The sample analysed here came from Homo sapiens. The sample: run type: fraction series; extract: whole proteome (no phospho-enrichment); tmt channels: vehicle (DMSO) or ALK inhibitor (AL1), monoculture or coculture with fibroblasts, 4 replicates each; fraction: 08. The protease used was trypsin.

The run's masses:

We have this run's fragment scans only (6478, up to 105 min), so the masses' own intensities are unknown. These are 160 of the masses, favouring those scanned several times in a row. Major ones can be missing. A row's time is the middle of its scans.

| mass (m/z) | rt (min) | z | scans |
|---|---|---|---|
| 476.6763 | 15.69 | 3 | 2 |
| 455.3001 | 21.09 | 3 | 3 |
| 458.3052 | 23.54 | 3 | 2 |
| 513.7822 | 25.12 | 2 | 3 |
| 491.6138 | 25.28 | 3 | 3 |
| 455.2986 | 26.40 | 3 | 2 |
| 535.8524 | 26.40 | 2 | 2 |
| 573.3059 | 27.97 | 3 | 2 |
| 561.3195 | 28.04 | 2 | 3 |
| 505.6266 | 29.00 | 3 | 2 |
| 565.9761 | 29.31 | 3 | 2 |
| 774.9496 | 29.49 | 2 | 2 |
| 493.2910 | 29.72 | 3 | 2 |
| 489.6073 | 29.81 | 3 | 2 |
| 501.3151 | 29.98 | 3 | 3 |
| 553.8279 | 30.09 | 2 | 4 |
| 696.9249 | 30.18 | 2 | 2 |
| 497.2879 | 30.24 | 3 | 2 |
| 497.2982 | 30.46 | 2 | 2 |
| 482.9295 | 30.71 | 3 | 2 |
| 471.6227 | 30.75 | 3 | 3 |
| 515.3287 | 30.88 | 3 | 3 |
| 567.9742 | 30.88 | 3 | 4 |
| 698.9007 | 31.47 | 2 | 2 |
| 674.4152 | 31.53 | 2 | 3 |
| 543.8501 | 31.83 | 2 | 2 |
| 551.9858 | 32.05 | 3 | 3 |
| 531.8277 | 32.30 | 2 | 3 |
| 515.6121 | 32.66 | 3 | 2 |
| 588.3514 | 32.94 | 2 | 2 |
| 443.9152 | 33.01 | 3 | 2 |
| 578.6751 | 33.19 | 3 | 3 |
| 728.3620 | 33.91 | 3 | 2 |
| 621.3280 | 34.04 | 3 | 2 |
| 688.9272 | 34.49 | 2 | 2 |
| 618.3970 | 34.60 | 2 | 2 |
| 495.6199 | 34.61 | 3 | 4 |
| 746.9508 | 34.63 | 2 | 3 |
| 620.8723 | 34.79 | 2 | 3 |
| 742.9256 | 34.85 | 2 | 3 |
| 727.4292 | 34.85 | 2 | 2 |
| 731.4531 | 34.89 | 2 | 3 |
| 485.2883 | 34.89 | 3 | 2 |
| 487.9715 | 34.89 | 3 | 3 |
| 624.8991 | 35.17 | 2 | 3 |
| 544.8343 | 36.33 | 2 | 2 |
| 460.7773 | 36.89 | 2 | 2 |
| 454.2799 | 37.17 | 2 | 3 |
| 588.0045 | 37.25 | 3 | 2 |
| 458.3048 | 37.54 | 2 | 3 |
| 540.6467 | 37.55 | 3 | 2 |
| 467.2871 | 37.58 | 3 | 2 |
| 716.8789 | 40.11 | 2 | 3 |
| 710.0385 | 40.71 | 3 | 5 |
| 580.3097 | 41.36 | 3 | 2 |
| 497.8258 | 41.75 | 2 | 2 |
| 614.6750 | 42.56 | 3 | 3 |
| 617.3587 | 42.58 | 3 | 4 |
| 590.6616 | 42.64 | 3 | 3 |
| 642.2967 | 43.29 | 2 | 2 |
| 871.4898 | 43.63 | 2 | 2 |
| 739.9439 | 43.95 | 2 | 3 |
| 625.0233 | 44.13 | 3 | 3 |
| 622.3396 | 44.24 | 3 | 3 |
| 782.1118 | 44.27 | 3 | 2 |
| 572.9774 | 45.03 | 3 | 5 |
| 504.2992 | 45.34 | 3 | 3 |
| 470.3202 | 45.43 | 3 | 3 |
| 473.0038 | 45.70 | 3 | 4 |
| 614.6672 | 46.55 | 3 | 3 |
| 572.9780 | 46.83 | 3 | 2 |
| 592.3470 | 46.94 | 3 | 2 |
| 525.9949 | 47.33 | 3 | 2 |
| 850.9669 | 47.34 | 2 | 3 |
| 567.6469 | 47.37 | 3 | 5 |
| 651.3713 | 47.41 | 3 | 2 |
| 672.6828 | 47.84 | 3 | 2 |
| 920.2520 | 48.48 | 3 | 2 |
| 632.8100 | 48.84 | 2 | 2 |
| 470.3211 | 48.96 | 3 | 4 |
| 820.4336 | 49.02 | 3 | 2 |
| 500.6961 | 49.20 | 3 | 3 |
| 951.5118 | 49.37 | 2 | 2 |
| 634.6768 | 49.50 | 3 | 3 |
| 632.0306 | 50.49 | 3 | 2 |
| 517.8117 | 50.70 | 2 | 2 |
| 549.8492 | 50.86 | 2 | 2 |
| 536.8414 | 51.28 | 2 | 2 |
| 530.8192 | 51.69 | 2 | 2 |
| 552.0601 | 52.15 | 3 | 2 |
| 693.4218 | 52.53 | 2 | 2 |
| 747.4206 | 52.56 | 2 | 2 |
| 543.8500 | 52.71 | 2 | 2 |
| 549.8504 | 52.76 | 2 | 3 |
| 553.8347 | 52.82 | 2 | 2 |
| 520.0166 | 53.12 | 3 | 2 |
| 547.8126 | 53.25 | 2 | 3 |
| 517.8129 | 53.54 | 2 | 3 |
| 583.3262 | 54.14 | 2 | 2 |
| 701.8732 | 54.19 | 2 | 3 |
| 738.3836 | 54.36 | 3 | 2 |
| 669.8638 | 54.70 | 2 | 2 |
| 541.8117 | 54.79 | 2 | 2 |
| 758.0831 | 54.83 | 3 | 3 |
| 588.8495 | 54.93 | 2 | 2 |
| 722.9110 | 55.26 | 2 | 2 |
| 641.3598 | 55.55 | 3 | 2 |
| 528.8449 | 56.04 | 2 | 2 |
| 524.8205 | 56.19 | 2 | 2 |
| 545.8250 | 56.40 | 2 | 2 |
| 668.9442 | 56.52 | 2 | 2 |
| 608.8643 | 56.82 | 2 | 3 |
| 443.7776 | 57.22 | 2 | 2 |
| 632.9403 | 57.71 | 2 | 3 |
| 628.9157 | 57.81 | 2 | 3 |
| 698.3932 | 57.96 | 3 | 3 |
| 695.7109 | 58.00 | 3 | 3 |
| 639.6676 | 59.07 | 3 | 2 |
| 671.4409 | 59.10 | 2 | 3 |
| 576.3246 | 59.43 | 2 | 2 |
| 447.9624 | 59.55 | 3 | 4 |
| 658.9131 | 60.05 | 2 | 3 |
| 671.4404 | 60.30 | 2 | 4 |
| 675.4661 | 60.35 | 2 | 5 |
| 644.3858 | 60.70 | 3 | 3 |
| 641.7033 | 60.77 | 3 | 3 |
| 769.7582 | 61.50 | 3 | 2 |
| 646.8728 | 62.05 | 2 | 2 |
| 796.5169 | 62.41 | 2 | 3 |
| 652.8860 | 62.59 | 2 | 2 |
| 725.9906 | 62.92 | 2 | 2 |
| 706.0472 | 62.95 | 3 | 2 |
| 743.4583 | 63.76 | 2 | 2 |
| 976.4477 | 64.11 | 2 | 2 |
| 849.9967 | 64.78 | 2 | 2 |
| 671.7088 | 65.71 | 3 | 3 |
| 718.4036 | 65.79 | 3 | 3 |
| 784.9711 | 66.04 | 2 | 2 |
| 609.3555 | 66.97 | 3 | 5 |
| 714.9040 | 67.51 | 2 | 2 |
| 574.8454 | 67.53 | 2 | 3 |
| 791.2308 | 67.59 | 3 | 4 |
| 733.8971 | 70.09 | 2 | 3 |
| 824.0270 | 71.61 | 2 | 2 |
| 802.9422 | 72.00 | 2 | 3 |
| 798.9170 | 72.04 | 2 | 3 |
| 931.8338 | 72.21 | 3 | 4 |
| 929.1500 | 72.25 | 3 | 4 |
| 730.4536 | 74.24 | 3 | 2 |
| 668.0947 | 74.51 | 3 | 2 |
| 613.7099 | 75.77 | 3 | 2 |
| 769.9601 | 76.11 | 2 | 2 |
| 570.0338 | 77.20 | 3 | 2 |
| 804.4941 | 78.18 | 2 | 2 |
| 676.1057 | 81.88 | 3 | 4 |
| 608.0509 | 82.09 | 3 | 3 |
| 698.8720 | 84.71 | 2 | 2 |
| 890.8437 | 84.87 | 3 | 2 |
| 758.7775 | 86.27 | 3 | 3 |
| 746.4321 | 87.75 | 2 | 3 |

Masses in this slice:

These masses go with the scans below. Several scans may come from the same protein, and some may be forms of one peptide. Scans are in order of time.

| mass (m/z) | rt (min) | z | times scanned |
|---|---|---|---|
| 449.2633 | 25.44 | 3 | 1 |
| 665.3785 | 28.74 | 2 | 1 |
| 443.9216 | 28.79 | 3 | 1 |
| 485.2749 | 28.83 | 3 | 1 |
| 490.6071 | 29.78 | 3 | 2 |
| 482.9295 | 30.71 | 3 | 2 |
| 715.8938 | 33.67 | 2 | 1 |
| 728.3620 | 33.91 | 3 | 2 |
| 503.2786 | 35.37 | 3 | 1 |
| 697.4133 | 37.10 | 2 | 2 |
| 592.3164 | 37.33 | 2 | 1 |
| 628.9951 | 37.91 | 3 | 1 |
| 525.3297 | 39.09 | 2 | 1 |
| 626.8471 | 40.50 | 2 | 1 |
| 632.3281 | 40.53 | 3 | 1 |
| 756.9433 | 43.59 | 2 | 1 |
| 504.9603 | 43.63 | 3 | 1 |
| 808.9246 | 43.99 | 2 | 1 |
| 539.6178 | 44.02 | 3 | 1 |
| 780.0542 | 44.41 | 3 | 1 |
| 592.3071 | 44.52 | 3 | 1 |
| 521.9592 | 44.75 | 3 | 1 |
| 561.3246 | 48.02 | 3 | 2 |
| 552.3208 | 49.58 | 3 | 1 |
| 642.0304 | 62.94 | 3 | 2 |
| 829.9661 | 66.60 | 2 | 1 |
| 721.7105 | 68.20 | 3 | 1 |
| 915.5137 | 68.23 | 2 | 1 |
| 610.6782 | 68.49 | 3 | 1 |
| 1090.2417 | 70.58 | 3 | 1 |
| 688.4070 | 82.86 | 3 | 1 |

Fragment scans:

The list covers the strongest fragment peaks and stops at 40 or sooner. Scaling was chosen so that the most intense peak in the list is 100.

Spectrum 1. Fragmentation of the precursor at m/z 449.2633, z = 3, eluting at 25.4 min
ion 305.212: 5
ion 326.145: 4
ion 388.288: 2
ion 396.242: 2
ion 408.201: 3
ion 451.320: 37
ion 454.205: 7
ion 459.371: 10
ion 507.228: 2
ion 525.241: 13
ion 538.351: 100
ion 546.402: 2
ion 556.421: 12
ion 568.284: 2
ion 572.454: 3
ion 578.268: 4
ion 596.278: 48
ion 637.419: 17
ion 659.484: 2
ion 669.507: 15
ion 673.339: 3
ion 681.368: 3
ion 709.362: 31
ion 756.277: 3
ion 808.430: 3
Suggested sequence: STHQAAIVSK(+304.21) - very high
Labelled peaks: 451.320 (y1), 538.351 (y2), 637.419 (y3), 326.145 (b3), 454.205 (b4), 525.241 (b5), 596.278 (b6), 709.362 (b7), 808.430 (b8), 507.228 (b5-H2O), 578.268 (b6-H2O), 568.284 (a6), 681.368 (a7), 408.201 (int HQAA), 305.212 (tag ion)

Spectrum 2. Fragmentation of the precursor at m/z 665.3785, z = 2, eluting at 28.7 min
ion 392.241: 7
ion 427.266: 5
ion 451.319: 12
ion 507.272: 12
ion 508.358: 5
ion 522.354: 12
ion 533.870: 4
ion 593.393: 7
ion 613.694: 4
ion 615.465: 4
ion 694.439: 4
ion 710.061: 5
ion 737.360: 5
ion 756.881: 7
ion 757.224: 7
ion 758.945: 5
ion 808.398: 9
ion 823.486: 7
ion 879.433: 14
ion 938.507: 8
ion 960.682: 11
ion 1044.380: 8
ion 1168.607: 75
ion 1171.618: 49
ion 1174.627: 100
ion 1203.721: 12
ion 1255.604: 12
Suggested sequence: (+304.21)-SDETAAK(+304.21) - very high
Labelled peaks: 451.319 (y1), 522.354 (y2), 593.393 (y3), 694.439 (y4), 823.486 (y5), 938.507 (y6), 392.241 (b1), 507.272 (b2), 737.360 (b4), 808.398 (b5), 879.433 (b6)

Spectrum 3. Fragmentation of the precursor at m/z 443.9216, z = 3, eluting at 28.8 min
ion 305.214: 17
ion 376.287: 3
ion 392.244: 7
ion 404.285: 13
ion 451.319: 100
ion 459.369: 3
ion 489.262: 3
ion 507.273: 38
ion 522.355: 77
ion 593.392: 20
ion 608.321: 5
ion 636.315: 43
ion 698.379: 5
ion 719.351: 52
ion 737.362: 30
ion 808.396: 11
Same neutral mass as scan 2, in a different charge state and at about the same time. Recurring here: that scan's b1, b2, b4, b5, y1, y2 and y3.
Suggested sequence: (+304.21)-SDETAAK(+304.21) - very high
Labelled peaks: 451.319 (y1), 522.355 (y2), 593.392 (y3), 392.244 (b1), 507.273 (b2), 636.315 (b3), 737.362 (b4), 808.396 (b5), 489.262 (b2-H2O), 719.351 (b4-H2O), 608.321 (a3), 305.214 (tag ion)

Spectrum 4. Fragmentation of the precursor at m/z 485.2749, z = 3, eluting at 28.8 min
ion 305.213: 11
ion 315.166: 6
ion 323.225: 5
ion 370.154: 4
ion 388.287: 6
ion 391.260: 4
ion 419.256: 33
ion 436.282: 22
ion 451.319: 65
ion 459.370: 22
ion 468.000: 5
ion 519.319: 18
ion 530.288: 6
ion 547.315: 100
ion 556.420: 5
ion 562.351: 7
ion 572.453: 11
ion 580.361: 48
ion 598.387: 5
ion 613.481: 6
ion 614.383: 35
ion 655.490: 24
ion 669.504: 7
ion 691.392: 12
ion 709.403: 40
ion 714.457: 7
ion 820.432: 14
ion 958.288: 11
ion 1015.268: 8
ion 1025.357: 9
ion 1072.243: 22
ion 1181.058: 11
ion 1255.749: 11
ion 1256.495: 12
Suggested sequence: (+304.21)-NQPTEEK(+304.21) - very high
Labelled peaks: 451.319 (y1), 580.361 (y2), 709.403 (y3), 419.256 (b1), 547.315 (b2), 562.351 (y2-H2O), 691.392 (y3-H2O), 530.288 (b2-NH3), 391.260 (a1), 519.319 (a2), 305.213 (tag ion)

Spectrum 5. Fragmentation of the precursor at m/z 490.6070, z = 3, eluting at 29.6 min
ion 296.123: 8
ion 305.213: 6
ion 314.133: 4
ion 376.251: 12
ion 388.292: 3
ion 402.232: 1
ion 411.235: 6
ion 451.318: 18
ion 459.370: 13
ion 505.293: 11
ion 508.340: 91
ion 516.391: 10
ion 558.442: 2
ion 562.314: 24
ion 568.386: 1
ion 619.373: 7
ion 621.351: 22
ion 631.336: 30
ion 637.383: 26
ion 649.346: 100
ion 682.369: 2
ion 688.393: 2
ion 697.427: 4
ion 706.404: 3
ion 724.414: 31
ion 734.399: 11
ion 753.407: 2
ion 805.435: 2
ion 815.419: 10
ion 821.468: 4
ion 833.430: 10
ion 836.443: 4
Suggested sequence: (+304.21)-AEGSPSEGK(+304.21) - very high
Labelled peaks: 451.318 (y1), 508.340 (y2), 637.383 (y3), 724.414 (y4), 821.468 (y5), 411.235 (y5^2), 376.251 (b1), 505.293 (b2), 562.314 (b3), 649.346 (b4), 833.430 (b6), 619.373 (y3-H2O), 706.404 (y4-H2O), 402.232 (y5-H2O^2), 631.336 (b4-H2O), 815.419 (b6-H2O), 621.351 (a4), 805.435 (a6), 296.123 (int PSE-H2O), 314.133 (int PSE), 305.213 (tag ion)

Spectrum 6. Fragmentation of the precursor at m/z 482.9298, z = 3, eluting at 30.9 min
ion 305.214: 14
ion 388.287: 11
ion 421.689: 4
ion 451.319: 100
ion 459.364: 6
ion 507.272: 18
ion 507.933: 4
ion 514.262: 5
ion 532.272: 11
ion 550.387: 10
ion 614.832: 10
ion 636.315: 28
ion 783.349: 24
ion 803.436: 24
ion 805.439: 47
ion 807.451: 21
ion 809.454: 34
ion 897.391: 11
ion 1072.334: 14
Suggested sequence: (+304.21)-SDEM(+15.99)NVK(+304.21) - very high
Labelled peaks: 451.319 (y1), 550.387 (y2), 507.272 (b2), 636.315 (b3), 783.349 (b4), 897.391 (b5), 305.214 (tag ion)

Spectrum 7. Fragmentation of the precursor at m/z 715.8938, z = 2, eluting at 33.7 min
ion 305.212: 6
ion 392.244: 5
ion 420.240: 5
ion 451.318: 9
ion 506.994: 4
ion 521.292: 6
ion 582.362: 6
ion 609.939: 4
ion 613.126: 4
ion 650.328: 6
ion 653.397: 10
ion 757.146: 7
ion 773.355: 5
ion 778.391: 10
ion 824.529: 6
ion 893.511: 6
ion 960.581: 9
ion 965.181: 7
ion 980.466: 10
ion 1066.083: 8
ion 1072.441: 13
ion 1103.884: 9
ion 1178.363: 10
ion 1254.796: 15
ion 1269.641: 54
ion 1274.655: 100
Suggested sequence: (+304.21)-SEEQAMK(+304.21) - very high
Labelled peaks: 451.318 (y1), 582.362 (y2), 653.397 (y3), 392.244 (b1), 521.292 (b2), 650.328 (b3), 778.391 (b4), 980.466 (b6), 305.212 (tag ion)

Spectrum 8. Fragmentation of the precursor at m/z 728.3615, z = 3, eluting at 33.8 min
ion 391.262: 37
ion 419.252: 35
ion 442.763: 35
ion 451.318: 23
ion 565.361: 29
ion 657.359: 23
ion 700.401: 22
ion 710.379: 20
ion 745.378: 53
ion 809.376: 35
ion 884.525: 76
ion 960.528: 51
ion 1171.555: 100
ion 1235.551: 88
Suggested sequence: (+304.21)-NM(+15.99)QDM(+15.99)VEDYRNK(+304.21) - very high
Labelled peaks: 451.318 (y1), 565.361 (y2), 884.525 (y4), 442.763 (y4^2), 419.252 (b1), 809.376 (b4), 745.378 (b4-CH4SO), 1235.551 (b8-CH4SO), 391.262 (a1)

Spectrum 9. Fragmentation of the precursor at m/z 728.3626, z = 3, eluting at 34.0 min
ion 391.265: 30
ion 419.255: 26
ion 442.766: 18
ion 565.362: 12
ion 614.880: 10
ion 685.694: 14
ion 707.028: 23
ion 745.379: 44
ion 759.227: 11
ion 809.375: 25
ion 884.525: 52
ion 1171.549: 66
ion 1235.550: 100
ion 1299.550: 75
Same precursor as scan 8 and at about the same time. Shared peaks include scan 8's b1, b4, y2, y4 and y4^2.
Suggested sequence: (+304.21)-NM(+15.99)QDM(+15.99)VEDYRNK(+304.21) - high
Labelled peaks: 565.362 (y2), 884.525 (y4), 442.766 (y4^2), 419.255 (b1), 809.375 (b4), 1299.550 (b8), 745.379 (b4-CH4SO), 1235.550 (b8-CH4SO), 391.265 (a1), 707.028 (precursor-CH4SO^3)

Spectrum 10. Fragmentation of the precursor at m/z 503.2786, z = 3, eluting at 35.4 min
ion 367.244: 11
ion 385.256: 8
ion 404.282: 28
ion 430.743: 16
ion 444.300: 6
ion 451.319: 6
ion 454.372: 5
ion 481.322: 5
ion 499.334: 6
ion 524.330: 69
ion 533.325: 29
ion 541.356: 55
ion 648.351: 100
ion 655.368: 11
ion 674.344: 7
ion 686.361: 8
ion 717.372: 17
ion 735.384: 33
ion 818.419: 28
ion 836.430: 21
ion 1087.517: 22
Suggested sequence: (+304.21)-VEDSTMPIRR - very high
Labelled peaks: 444.300 (y3), 541.356 (y4), 430.743 (y7^2), 404.282 (b1), 533.325 (b2), 648.351 (b3), 735.384 (b4), 836.430 (b5), 524.330 (y4-NH3), 655.368 (y5-NH3), 1087.517 (y9-NH3), 717.372 (b4-H2O), 818.419 (b5-H2O), 367.244 (int PIR)

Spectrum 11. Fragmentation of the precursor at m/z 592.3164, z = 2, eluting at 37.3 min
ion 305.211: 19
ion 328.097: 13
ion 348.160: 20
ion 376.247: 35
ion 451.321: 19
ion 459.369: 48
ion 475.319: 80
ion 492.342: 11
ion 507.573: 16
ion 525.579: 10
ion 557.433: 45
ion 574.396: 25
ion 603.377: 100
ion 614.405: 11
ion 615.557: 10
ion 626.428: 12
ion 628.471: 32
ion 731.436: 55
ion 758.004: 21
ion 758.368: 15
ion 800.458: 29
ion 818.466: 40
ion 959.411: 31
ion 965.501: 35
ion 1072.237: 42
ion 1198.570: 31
Suggested sequence: (+304.21)-AVQQSM(+15.99)LS - very high
Labelled peaks: 376.247 (b1), 475.319 (b2), 603.377 (b3), 731.436 (b4), 818.466 (b5), 965.501 (b6), 348.160 (y3-H2O), 800.458 (b5-H2O), 305.211 (tag ion)

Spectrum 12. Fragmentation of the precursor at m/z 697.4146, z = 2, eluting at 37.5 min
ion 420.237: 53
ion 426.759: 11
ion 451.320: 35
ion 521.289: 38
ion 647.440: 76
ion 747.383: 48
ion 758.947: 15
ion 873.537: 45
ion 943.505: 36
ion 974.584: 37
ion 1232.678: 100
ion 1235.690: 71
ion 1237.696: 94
Suggested sequence: (+304.21)-DTPEPVK(+304.21) - very high
Labelled peaks: 451.320 (y1), 647.440 (y3), 873.537 (y5), 974.584 (y6), 420.237 (b1), 521.289 (b2), 747.383 (b4), 943.505 (b6)

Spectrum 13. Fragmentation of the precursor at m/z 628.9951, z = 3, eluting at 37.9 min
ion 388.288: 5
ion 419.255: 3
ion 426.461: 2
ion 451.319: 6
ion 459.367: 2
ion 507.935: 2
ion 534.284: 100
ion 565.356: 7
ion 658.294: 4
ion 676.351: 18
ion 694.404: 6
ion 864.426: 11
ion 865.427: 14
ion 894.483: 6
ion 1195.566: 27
Suggested sequence: (+304.21)-NDWRDAEENK(+304.21) - very high
Labelled peaks: 451.319 (y1), 565.356 (y2), 694.404 (y3), 894.483 (y5), 676.351 (y8^2), 419.255 (b1), 534.284 (b2)

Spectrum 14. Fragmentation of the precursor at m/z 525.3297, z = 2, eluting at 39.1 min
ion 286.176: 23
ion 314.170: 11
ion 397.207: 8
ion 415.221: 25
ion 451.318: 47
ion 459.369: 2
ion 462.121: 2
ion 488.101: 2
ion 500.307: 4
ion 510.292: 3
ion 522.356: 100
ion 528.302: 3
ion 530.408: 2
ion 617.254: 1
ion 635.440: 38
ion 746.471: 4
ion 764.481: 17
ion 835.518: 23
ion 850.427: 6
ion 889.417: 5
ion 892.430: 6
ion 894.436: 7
Suggested sequence: TLAEIAK(+304.21) - very high
Labelled peaks: 451.318 (y1), 522.356 (y2), 635.440 (y3), 764.481 (y4), 835.518 (y5), 286.176 (b3), 415.221 (b4), 528.302 (b5), 746.471 (y4-H2O), 397.207 (b4-H2O), 510.292 (b5-H2O), 500.307 (a5), 314.170 (int LAE)

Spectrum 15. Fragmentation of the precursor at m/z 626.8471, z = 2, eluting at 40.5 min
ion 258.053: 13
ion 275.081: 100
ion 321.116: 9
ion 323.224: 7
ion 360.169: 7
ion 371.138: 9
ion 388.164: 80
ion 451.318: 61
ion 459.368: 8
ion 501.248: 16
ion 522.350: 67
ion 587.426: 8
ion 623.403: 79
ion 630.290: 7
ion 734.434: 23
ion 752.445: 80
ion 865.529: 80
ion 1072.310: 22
Suggested sequence: NC(+57.02)LLETAK(+304.21) - very high
Labelled peaks: 451.318 (y1), 522.350 (y2), 623.403 (y3), 752.445 (y4), 865.529 (y5), 275.081 (b2), 388.164 (b3), 501.248 (b4), 630.290 (b5), 734.434 (y4-H2O), 258.053 (b2-NH3), 371.138 (b3-NH3), 360.169 (a3)

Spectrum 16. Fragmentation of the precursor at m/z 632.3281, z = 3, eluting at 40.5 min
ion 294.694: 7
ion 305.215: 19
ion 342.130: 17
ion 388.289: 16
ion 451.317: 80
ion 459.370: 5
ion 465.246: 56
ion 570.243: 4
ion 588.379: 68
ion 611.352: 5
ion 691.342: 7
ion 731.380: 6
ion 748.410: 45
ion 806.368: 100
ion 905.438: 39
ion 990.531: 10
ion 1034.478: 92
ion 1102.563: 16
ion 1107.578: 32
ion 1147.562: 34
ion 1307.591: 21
Suggested sequence: (+304.21)-C(+57.02)PEDVELC(+57.02)HK(+304.21) - very high
Labelled peaks: 451.317 (y1), 588.379 (y2), 294.694 (y2^2), 748.410 (y3), 990.531 (y5), 465.246 (b1), 691.342 (b3), 806.368 (b4), 905.438 (b5), 1034.478 (b6), 1147.562 (b7), 1307.591 (b8), 731.380 (y3-NH3), 342.130 (int PED), 570.243 (int PEDVE), 305.215 (tag ion)

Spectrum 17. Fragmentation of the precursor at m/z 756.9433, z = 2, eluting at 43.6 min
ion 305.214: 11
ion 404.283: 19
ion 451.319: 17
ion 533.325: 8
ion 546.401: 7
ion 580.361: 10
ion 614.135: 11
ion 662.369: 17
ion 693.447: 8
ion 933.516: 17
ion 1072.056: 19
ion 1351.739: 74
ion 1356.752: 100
Suggested sequence: (+304.21)-VEESAIEK(+304.21) - very high
Labelled peaks: 451.319 (y1), 580.361 (y2), 693.447 (y3), 404.283 (b1), 533.325 (b2), 662.369 (b3), 933.516 (b6), 305.214 (tag ion)

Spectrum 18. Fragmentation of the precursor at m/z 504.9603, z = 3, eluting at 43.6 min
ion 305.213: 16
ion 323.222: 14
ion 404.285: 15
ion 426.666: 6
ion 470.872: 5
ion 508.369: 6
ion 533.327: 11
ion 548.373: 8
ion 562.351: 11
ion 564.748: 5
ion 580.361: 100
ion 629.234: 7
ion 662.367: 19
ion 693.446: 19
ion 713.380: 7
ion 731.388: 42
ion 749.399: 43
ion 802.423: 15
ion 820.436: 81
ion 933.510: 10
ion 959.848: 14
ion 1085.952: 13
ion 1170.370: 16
Same neutral mass as scan 17, at another charge and at about the same time. The peaks in common include that scan's b1, b2, b3, y2 and y3.
Suggested sequence: (+304.21)-VEESAIEK(+304.21) - high
Labelled peaks: 580.361 (y2), 693.446 (y3), 404.285 (b1), 533.327 (b2), 662.367 (b3), 749.399 (b4), 820.436 (b5), 562.351 (y2-H2O), 731.388 (b4-H2O), 802.423 (b5-H2O), 305.213 (tag ion)

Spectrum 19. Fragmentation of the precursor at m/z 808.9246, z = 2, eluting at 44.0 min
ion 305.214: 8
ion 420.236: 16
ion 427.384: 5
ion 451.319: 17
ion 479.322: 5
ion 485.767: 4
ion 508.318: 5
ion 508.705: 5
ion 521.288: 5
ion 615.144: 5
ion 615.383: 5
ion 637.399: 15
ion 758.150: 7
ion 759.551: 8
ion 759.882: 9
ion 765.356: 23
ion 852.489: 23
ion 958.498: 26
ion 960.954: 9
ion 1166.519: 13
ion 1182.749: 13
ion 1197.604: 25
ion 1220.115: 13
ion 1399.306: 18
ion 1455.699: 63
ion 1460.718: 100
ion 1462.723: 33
Suggested sequence: (+304.21)-DTEDGSAWK(+304.21) - very high
Labelled peaks: 451.319 (y1), 637.399 (y2), 852.489 (y5), 1197.604 (y8), 420.236 (b1), 521.288 (b2), 765.356 (b4), 1166.519 (b8), 305.214 (tag ion)

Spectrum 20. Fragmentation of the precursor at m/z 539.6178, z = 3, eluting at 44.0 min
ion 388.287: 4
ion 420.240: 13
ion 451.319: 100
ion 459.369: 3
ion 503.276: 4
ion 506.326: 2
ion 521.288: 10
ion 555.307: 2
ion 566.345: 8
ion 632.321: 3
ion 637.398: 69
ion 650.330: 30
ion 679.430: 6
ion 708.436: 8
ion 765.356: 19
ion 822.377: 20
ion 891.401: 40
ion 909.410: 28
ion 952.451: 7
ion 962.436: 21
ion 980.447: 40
The same neutral mass as scan 19, in a different charge state and at about the same time. Recurring here: scan 19's b1, b2, b4, y1 and y2.
Suggested sequence: (+304.21)-DTEDGSAWK(+304.21) - very high
Labelled peaks: 451.319 (y1), 637.398 (y2), 708.436 (y3), 420.240 (b1), 521.288 (b2), 650.330 (b3), 765.356 (b4), 822.377 (b5), 909.410 (b6), 980.447 (b7), 503.276 (b2-H2O), 632.321 (b3-H2O), 891.401 (b6-H2O), 962.436 (b7-H2O), 952.451 (a7)

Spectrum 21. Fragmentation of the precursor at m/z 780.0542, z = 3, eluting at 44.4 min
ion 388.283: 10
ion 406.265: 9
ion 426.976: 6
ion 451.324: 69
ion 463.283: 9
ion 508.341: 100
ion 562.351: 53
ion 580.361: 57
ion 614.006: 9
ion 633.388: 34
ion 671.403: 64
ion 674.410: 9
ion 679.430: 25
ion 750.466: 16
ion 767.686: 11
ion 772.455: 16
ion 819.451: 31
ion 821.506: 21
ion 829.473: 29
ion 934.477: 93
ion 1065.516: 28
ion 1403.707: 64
Suggested sequence: (+304.21)-TGVAGEDMQDNSGTYGK(+304.21) - very high
Labelled peaks: 451.324 (y1), 508.341 (y2), 671.403 (y3), 772.455 (y4), 829.473 (y5), 406.265 (b1), 463.283 (b2), 562.351 (b3), 633.388 (b4), 819.451 (b6), 934.477 (b7), 1065.516 (b8)

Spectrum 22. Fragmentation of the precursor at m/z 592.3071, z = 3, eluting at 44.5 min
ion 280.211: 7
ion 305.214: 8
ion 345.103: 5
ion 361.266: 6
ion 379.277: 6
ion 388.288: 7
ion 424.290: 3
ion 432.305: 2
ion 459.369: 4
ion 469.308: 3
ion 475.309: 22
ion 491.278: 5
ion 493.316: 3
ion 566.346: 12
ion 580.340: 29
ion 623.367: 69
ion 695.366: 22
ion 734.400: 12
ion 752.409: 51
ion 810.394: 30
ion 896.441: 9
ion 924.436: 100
Suggested sequence: (+304.21)-FQDDNVEGDK(+304.21) - very high
Labelled peaks: 566.346 (y2), 623.367 (y3), 752.409 (y4), 580.340 (b2), 695.366 (b3), 810.394 (b4), 924.436 (b5), 734.400 (y4-H2O), 424.290 (a1), 896.441 (a5), 345.103 (int DDN), 305.214 (tag ion)

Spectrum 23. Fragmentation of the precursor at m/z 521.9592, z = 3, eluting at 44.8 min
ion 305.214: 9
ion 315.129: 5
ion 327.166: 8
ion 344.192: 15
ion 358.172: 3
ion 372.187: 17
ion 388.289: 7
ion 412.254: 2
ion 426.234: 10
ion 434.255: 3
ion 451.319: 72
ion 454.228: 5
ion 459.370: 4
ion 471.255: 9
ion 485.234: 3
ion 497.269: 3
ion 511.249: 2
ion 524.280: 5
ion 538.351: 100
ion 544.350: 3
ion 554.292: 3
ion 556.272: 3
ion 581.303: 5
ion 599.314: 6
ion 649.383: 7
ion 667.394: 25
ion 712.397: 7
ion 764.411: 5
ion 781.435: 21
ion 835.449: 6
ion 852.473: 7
Suggested sequence: SGNIVAGIANESK(+304.21) - very high
Labelled peaks: 451.319 (y1), 538.351 (y2), 667.394 (y3), 781.435 (y4), 852.473 (y5), 372.187 (b4), 471.255 (b5), 599.314 (b7), 712.397 (b8), 649.383 (y3-H2O), 764.411 (y4-NH3), 835.449 (y5-NH3), 454.228 (b5-NH3), 524.280 (b6-H2O), 581.303 (b7-H2O), 344.192 (a4), 315.129 (int ANE), 305.214 (tag ion)

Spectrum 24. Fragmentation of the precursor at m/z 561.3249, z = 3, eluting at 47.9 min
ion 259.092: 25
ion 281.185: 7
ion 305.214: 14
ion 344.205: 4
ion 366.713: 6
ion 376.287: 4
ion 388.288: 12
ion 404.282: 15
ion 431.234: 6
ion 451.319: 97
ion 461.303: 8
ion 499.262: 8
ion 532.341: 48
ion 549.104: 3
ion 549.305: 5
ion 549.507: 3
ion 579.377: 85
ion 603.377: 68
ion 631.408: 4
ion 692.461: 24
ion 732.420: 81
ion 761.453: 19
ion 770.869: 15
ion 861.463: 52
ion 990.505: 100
Suggested sequence: (+304.21)-VGAAEEELQK(+304.21) - very high
Labelled peaks: 451.319 (y1), 579.377 (y2), 692.461 (y3), 404.282 (b1), 461.303 (b2), 532.341 (b3), 603.377 (b4), 732.420 (b5), 861.463 (b6), 990.505 (b7), 376.287 (a1), 259.092 (int EE), 305.214 (tag ion)

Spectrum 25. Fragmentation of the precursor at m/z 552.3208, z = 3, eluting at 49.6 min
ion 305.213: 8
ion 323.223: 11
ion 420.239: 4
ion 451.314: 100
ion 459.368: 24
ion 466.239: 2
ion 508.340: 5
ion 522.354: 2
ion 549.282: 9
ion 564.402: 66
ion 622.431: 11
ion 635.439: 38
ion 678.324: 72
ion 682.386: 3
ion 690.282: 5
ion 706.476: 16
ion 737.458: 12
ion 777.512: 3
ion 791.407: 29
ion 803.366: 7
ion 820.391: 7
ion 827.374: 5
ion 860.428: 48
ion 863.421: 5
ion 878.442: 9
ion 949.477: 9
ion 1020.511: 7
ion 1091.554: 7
Suggested sequence: (+304.21)-DEEISAAAIK(+304.21) - very high
Labelled peaks: 451.314 (y1), 564.402 (y2), 635.439 (y3), 706.476 (y4), 777.512 (y5), 420.239 (b1), 549.282 (b2), 678.324 (b3), 791.407 (b4), 878.442 (b5), 949.477 (b6), 1020.511 (b7), 1091.554 (b8), 860.428 (b5-H2O), 305.213 (tag ion)

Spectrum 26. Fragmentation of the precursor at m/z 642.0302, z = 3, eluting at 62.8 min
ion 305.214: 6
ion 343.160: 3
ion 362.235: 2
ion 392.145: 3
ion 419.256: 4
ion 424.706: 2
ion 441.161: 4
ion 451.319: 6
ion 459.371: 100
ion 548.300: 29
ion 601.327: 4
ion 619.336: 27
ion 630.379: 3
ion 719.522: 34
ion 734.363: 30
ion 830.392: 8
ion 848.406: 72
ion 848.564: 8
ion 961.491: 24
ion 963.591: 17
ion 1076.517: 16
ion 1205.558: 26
Suggested sequence: (+304.21)-GEQGDGLRELNK(+304.21) - high
Labelled peaks: 451.319 (y1), 963.591 (y5), 362.235 (b1), 619.336 (b3), 848.406 (b6), 961.491 (b7), 601.327 (b3-H2O), 830.392 (b6-H2O), 343.160 (int GDGL), 305.214 (tag ion)

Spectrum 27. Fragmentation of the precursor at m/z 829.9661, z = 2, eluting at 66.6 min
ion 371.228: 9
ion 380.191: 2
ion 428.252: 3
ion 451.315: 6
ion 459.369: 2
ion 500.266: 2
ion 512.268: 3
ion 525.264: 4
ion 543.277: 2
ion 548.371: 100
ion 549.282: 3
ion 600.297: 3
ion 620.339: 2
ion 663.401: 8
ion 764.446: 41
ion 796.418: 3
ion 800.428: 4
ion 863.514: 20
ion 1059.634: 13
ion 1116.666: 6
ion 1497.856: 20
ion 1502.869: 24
Suggested sequence: (+304.21)-YAEQVSEPK(+304.21) - very high
Labelled peaks: 451.315 (y1), 548.371 (y2), 764.446 (y4), 863.514 (y5), 796.418 (b4)

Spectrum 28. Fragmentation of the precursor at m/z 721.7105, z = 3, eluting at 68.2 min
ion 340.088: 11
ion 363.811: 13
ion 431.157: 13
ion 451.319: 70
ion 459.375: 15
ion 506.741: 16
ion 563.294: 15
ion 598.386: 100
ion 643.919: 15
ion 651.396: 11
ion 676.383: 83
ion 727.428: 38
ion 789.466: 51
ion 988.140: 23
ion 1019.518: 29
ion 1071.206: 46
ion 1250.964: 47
Suggested sequence: (+304.21)-EELLDDATNMEFK(+304.21) - very high
Labelled peaks: 451.319 (y1), 598.386 (y2), 727.428 (y3), 563.294 (b2), 676.383 (b3), 789.466 (b4), 1019.518 (b6)

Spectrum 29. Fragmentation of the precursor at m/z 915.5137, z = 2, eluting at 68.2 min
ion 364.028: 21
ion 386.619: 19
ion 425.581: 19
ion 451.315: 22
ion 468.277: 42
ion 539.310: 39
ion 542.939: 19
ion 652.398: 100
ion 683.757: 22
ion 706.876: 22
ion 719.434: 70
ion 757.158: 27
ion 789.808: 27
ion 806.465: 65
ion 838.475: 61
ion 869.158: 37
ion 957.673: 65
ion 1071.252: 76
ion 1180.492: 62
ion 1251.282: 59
Suggested sequence: (+304.21)-YALWWSPNGK(+304.21) - very high
Labelled peaks: 451.315 (y1), 719.434 (y4), 806.465 (y5), 468.277 (b1), 539.310 (b2), 652.398 (b3), 838.475 (b4)

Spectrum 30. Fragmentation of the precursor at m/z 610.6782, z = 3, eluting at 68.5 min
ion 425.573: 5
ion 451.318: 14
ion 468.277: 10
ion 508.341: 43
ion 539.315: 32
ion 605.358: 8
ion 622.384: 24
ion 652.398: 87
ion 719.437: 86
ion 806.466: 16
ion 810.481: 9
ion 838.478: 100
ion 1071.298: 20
The same neutral mass as scan 29, at another charge and at about the same time. The peaks in common include scan 29's b1, b2, b3, b4, y1, y4 and y5.
Suggested sequence: (+304.21)-YALWWSPNGK(+304.21) - very high
Labelled peaks: 451.318 (y1), 508.341 (y2), 622.384 (y3), 719.437 (y4), 806.466 (y5), 468.277 (b1), 539.315 (b2), 652.398 (b3), 838.478 (b4), 605.358 (y3-NH3), 810.481 (a4)

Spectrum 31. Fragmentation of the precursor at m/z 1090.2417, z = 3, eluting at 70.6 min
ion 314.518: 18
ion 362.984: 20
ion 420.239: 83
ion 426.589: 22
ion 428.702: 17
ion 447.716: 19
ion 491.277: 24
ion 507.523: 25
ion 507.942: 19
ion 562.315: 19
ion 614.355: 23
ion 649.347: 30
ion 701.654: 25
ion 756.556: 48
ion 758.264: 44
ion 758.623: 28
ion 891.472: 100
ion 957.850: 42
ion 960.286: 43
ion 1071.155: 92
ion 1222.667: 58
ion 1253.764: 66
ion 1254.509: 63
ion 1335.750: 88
Suggested sequence: (+304.21)-DAASLESQLQDTQELLQEETRQK(+304.21) - high
Labelled peaks: 1222.667 (y7), 1335.750 (y8), 420.239 (b1), 491.277 (b2), 562.315 (b3), 649.347 (b4), 891.472 (b6)

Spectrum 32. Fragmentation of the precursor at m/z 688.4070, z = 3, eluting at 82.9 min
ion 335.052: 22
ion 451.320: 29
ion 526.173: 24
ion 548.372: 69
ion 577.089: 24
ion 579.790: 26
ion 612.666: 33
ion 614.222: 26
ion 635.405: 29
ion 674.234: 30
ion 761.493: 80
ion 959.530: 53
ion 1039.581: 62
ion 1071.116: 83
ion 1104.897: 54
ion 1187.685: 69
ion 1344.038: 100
Suggested sequence: (+304.21)-MLLVYDLYLSPK(+304.21) - high
Labelled peaks: 451.320 (y1), 548.372 (y2), 635.405 (y3), 761.493 (b4), 1039.581 (b6)

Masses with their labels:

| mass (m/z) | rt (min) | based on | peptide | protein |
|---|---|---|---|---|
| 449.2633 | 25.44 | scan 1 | STHQAAIVSK(+304.21) | CALD1 |
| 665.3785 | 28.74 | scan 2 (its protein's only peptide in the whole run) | (+304.21)-SDETAAK(+304.21) | HSPB1 (rests on one peptide) |
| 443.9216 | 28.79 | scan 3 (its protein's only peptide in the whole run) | (+304.21)-SDETAAK(+304.21) | HSPB1 (rests on one peptide) |
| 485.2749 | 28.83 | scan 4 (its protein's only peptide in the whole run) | (+304.21)-NQPTEEK(+304.21) | AGA (rests on one peptide) |
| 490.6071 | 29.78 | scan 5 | (+304.21)-AEGSPSEGK(+304.21) | RRBP1 |
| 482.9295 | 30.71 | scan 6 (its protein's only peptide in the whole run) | (+304.21)-SDEM(+15.99)NVK(+304.21) | MYL6 (rests on one peptide) |
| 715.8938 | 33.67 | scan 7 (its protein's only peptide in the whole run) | (+304.21)-SEEQAMK(+304.21) | RBM12B (rests on one peptide) |
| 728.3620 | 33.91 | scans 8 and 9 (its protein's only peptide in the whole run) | (+304.21)-NM(+15.99)QDM(+15.99)VEDYRNK(+304.21) | KRT1 (or a close relative), a contaminant (rests on one peptide) |
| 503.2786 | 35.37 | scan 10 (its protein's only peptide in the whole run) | (+304.21)-VEDSTMPIRR | HP1BP3 (rests on one peptide) |
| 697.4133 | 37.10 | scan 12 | (+304.21)-DTPEPVK(+304.21) | YLPM1 |
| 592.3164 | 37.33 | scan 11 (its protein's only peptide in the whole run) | (+304.21)-AVQQSM(+15.99)LS | TAX1BP3 (rests on one peptide) |
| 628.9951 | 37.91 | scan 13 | (+304.21)-NDWRDAEENK(+304.21) | CALD1 |
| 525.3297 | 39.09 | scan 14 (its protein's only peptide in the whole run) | TLAEIAK(+304.21) | NONO (or a close relative) (rests on one peptide) |
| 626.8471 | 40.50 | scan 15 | NC(+57.02)LLETAK(+304.21) | ROCK2 |
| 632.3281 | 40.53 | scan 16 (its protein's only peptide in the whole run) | (+304.21)-C(+57.02)PEDVELC(+57.02)HK(+304.21) | NARS2 (rests on one peptide) |
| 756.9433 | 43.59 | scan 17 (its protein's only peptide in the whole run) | (+304.21)-VEESAIEK(+304.21) | RBM34 (rests on one peptide) |
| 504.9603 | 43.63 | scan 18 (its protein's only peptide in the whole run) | (+304.21)-VEESAIEK(+304.21) | RBM34 (rests on one peptide) |
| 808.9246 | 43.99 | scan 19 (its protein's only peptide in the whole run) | (+304.21)-DTEDGSAWK(+304.21) | NHERF2 (rests on one peptide) |
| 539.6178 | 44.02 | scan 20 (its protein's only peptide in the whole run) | (+304.21)-DTEDGSAWK(+304.21) | NHERF2 (rests on one peptide) |
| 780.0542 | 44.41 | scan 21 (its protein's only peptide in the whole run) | (+304.21)-TGVAGEDMQDNSGTYGK(+304.21) | PRKCD (rests on one peptide) |
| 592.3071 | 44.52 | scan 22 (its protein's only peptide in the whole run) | (+304.21)-FQDDNVEGDK(+304.21) | NUP205 (rests on one peptide) |
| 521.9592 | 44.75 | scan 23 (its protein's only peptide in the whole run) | SGNIVAGIANESK(+304.21) | GMPS (rests on one peptide) |
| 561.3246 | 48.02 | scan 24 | (+304.21)-VGAAEEELQK(+304.21) | RRBP1 |
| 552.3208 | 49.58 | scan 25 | (+304.21)-DEEISAAAIK(+304.21) | ROCK2 |
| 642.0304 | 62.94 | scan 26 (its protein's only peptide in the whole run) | (+304.21)-GEQGDGLRELNK(+304.21) | SPICE1 (rests on one peptide) |
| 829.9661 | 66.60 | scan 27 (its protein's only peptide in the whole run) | (+304.21)-YAEQVSEPK(+304.21) | ZBTB49 (rests on one peptide) |
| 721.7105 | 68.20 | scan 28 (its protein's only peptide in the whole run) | (+304.21)-EELLDDATNMEFK(+304.21) | DSTYK (rests on one peptide) |
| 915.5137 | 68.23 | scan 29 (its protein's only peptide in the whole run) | (+304.21)-YALWWSPNGK(+304.21) | FAP (rests on one peptide) |
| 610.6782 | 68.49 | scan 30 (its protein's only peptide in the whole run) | (+304.21)-YALWWSPNGK(+304.21) | FAP (rests on one peptide) |
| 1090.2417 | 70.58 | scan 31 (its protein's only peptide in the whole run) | (+304.21)-DAASLESQLQDTQELLQEETRQK(+304.21) | MYH10 (rests on one peptide) |
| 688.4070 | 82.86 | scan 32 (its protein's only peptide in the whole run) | (+304.21)-MLLVYDLYLSPK(+304.21) | LARP6 (rests on one peptide) |

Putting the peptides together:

- Scans 1 and 13: 2 peptides of Caldesmon (CALD1, Q05682). These scans cover residues 175-184 and 665-674 of its 793 residues.
- Scans 5 and 24: 2 peptides of Ribosome-binding protein 1 (RRBP1, Q9P2E9). These scans cover residues 570-578 and 1160-1169 of its 1410 residues.
- Scans 15 and 25: 2 peptides of Rho-associated protein kinase 2 (ROCK2, O75116). These scans cover residues 606-613 and 1008-1017 of its 1388 residues.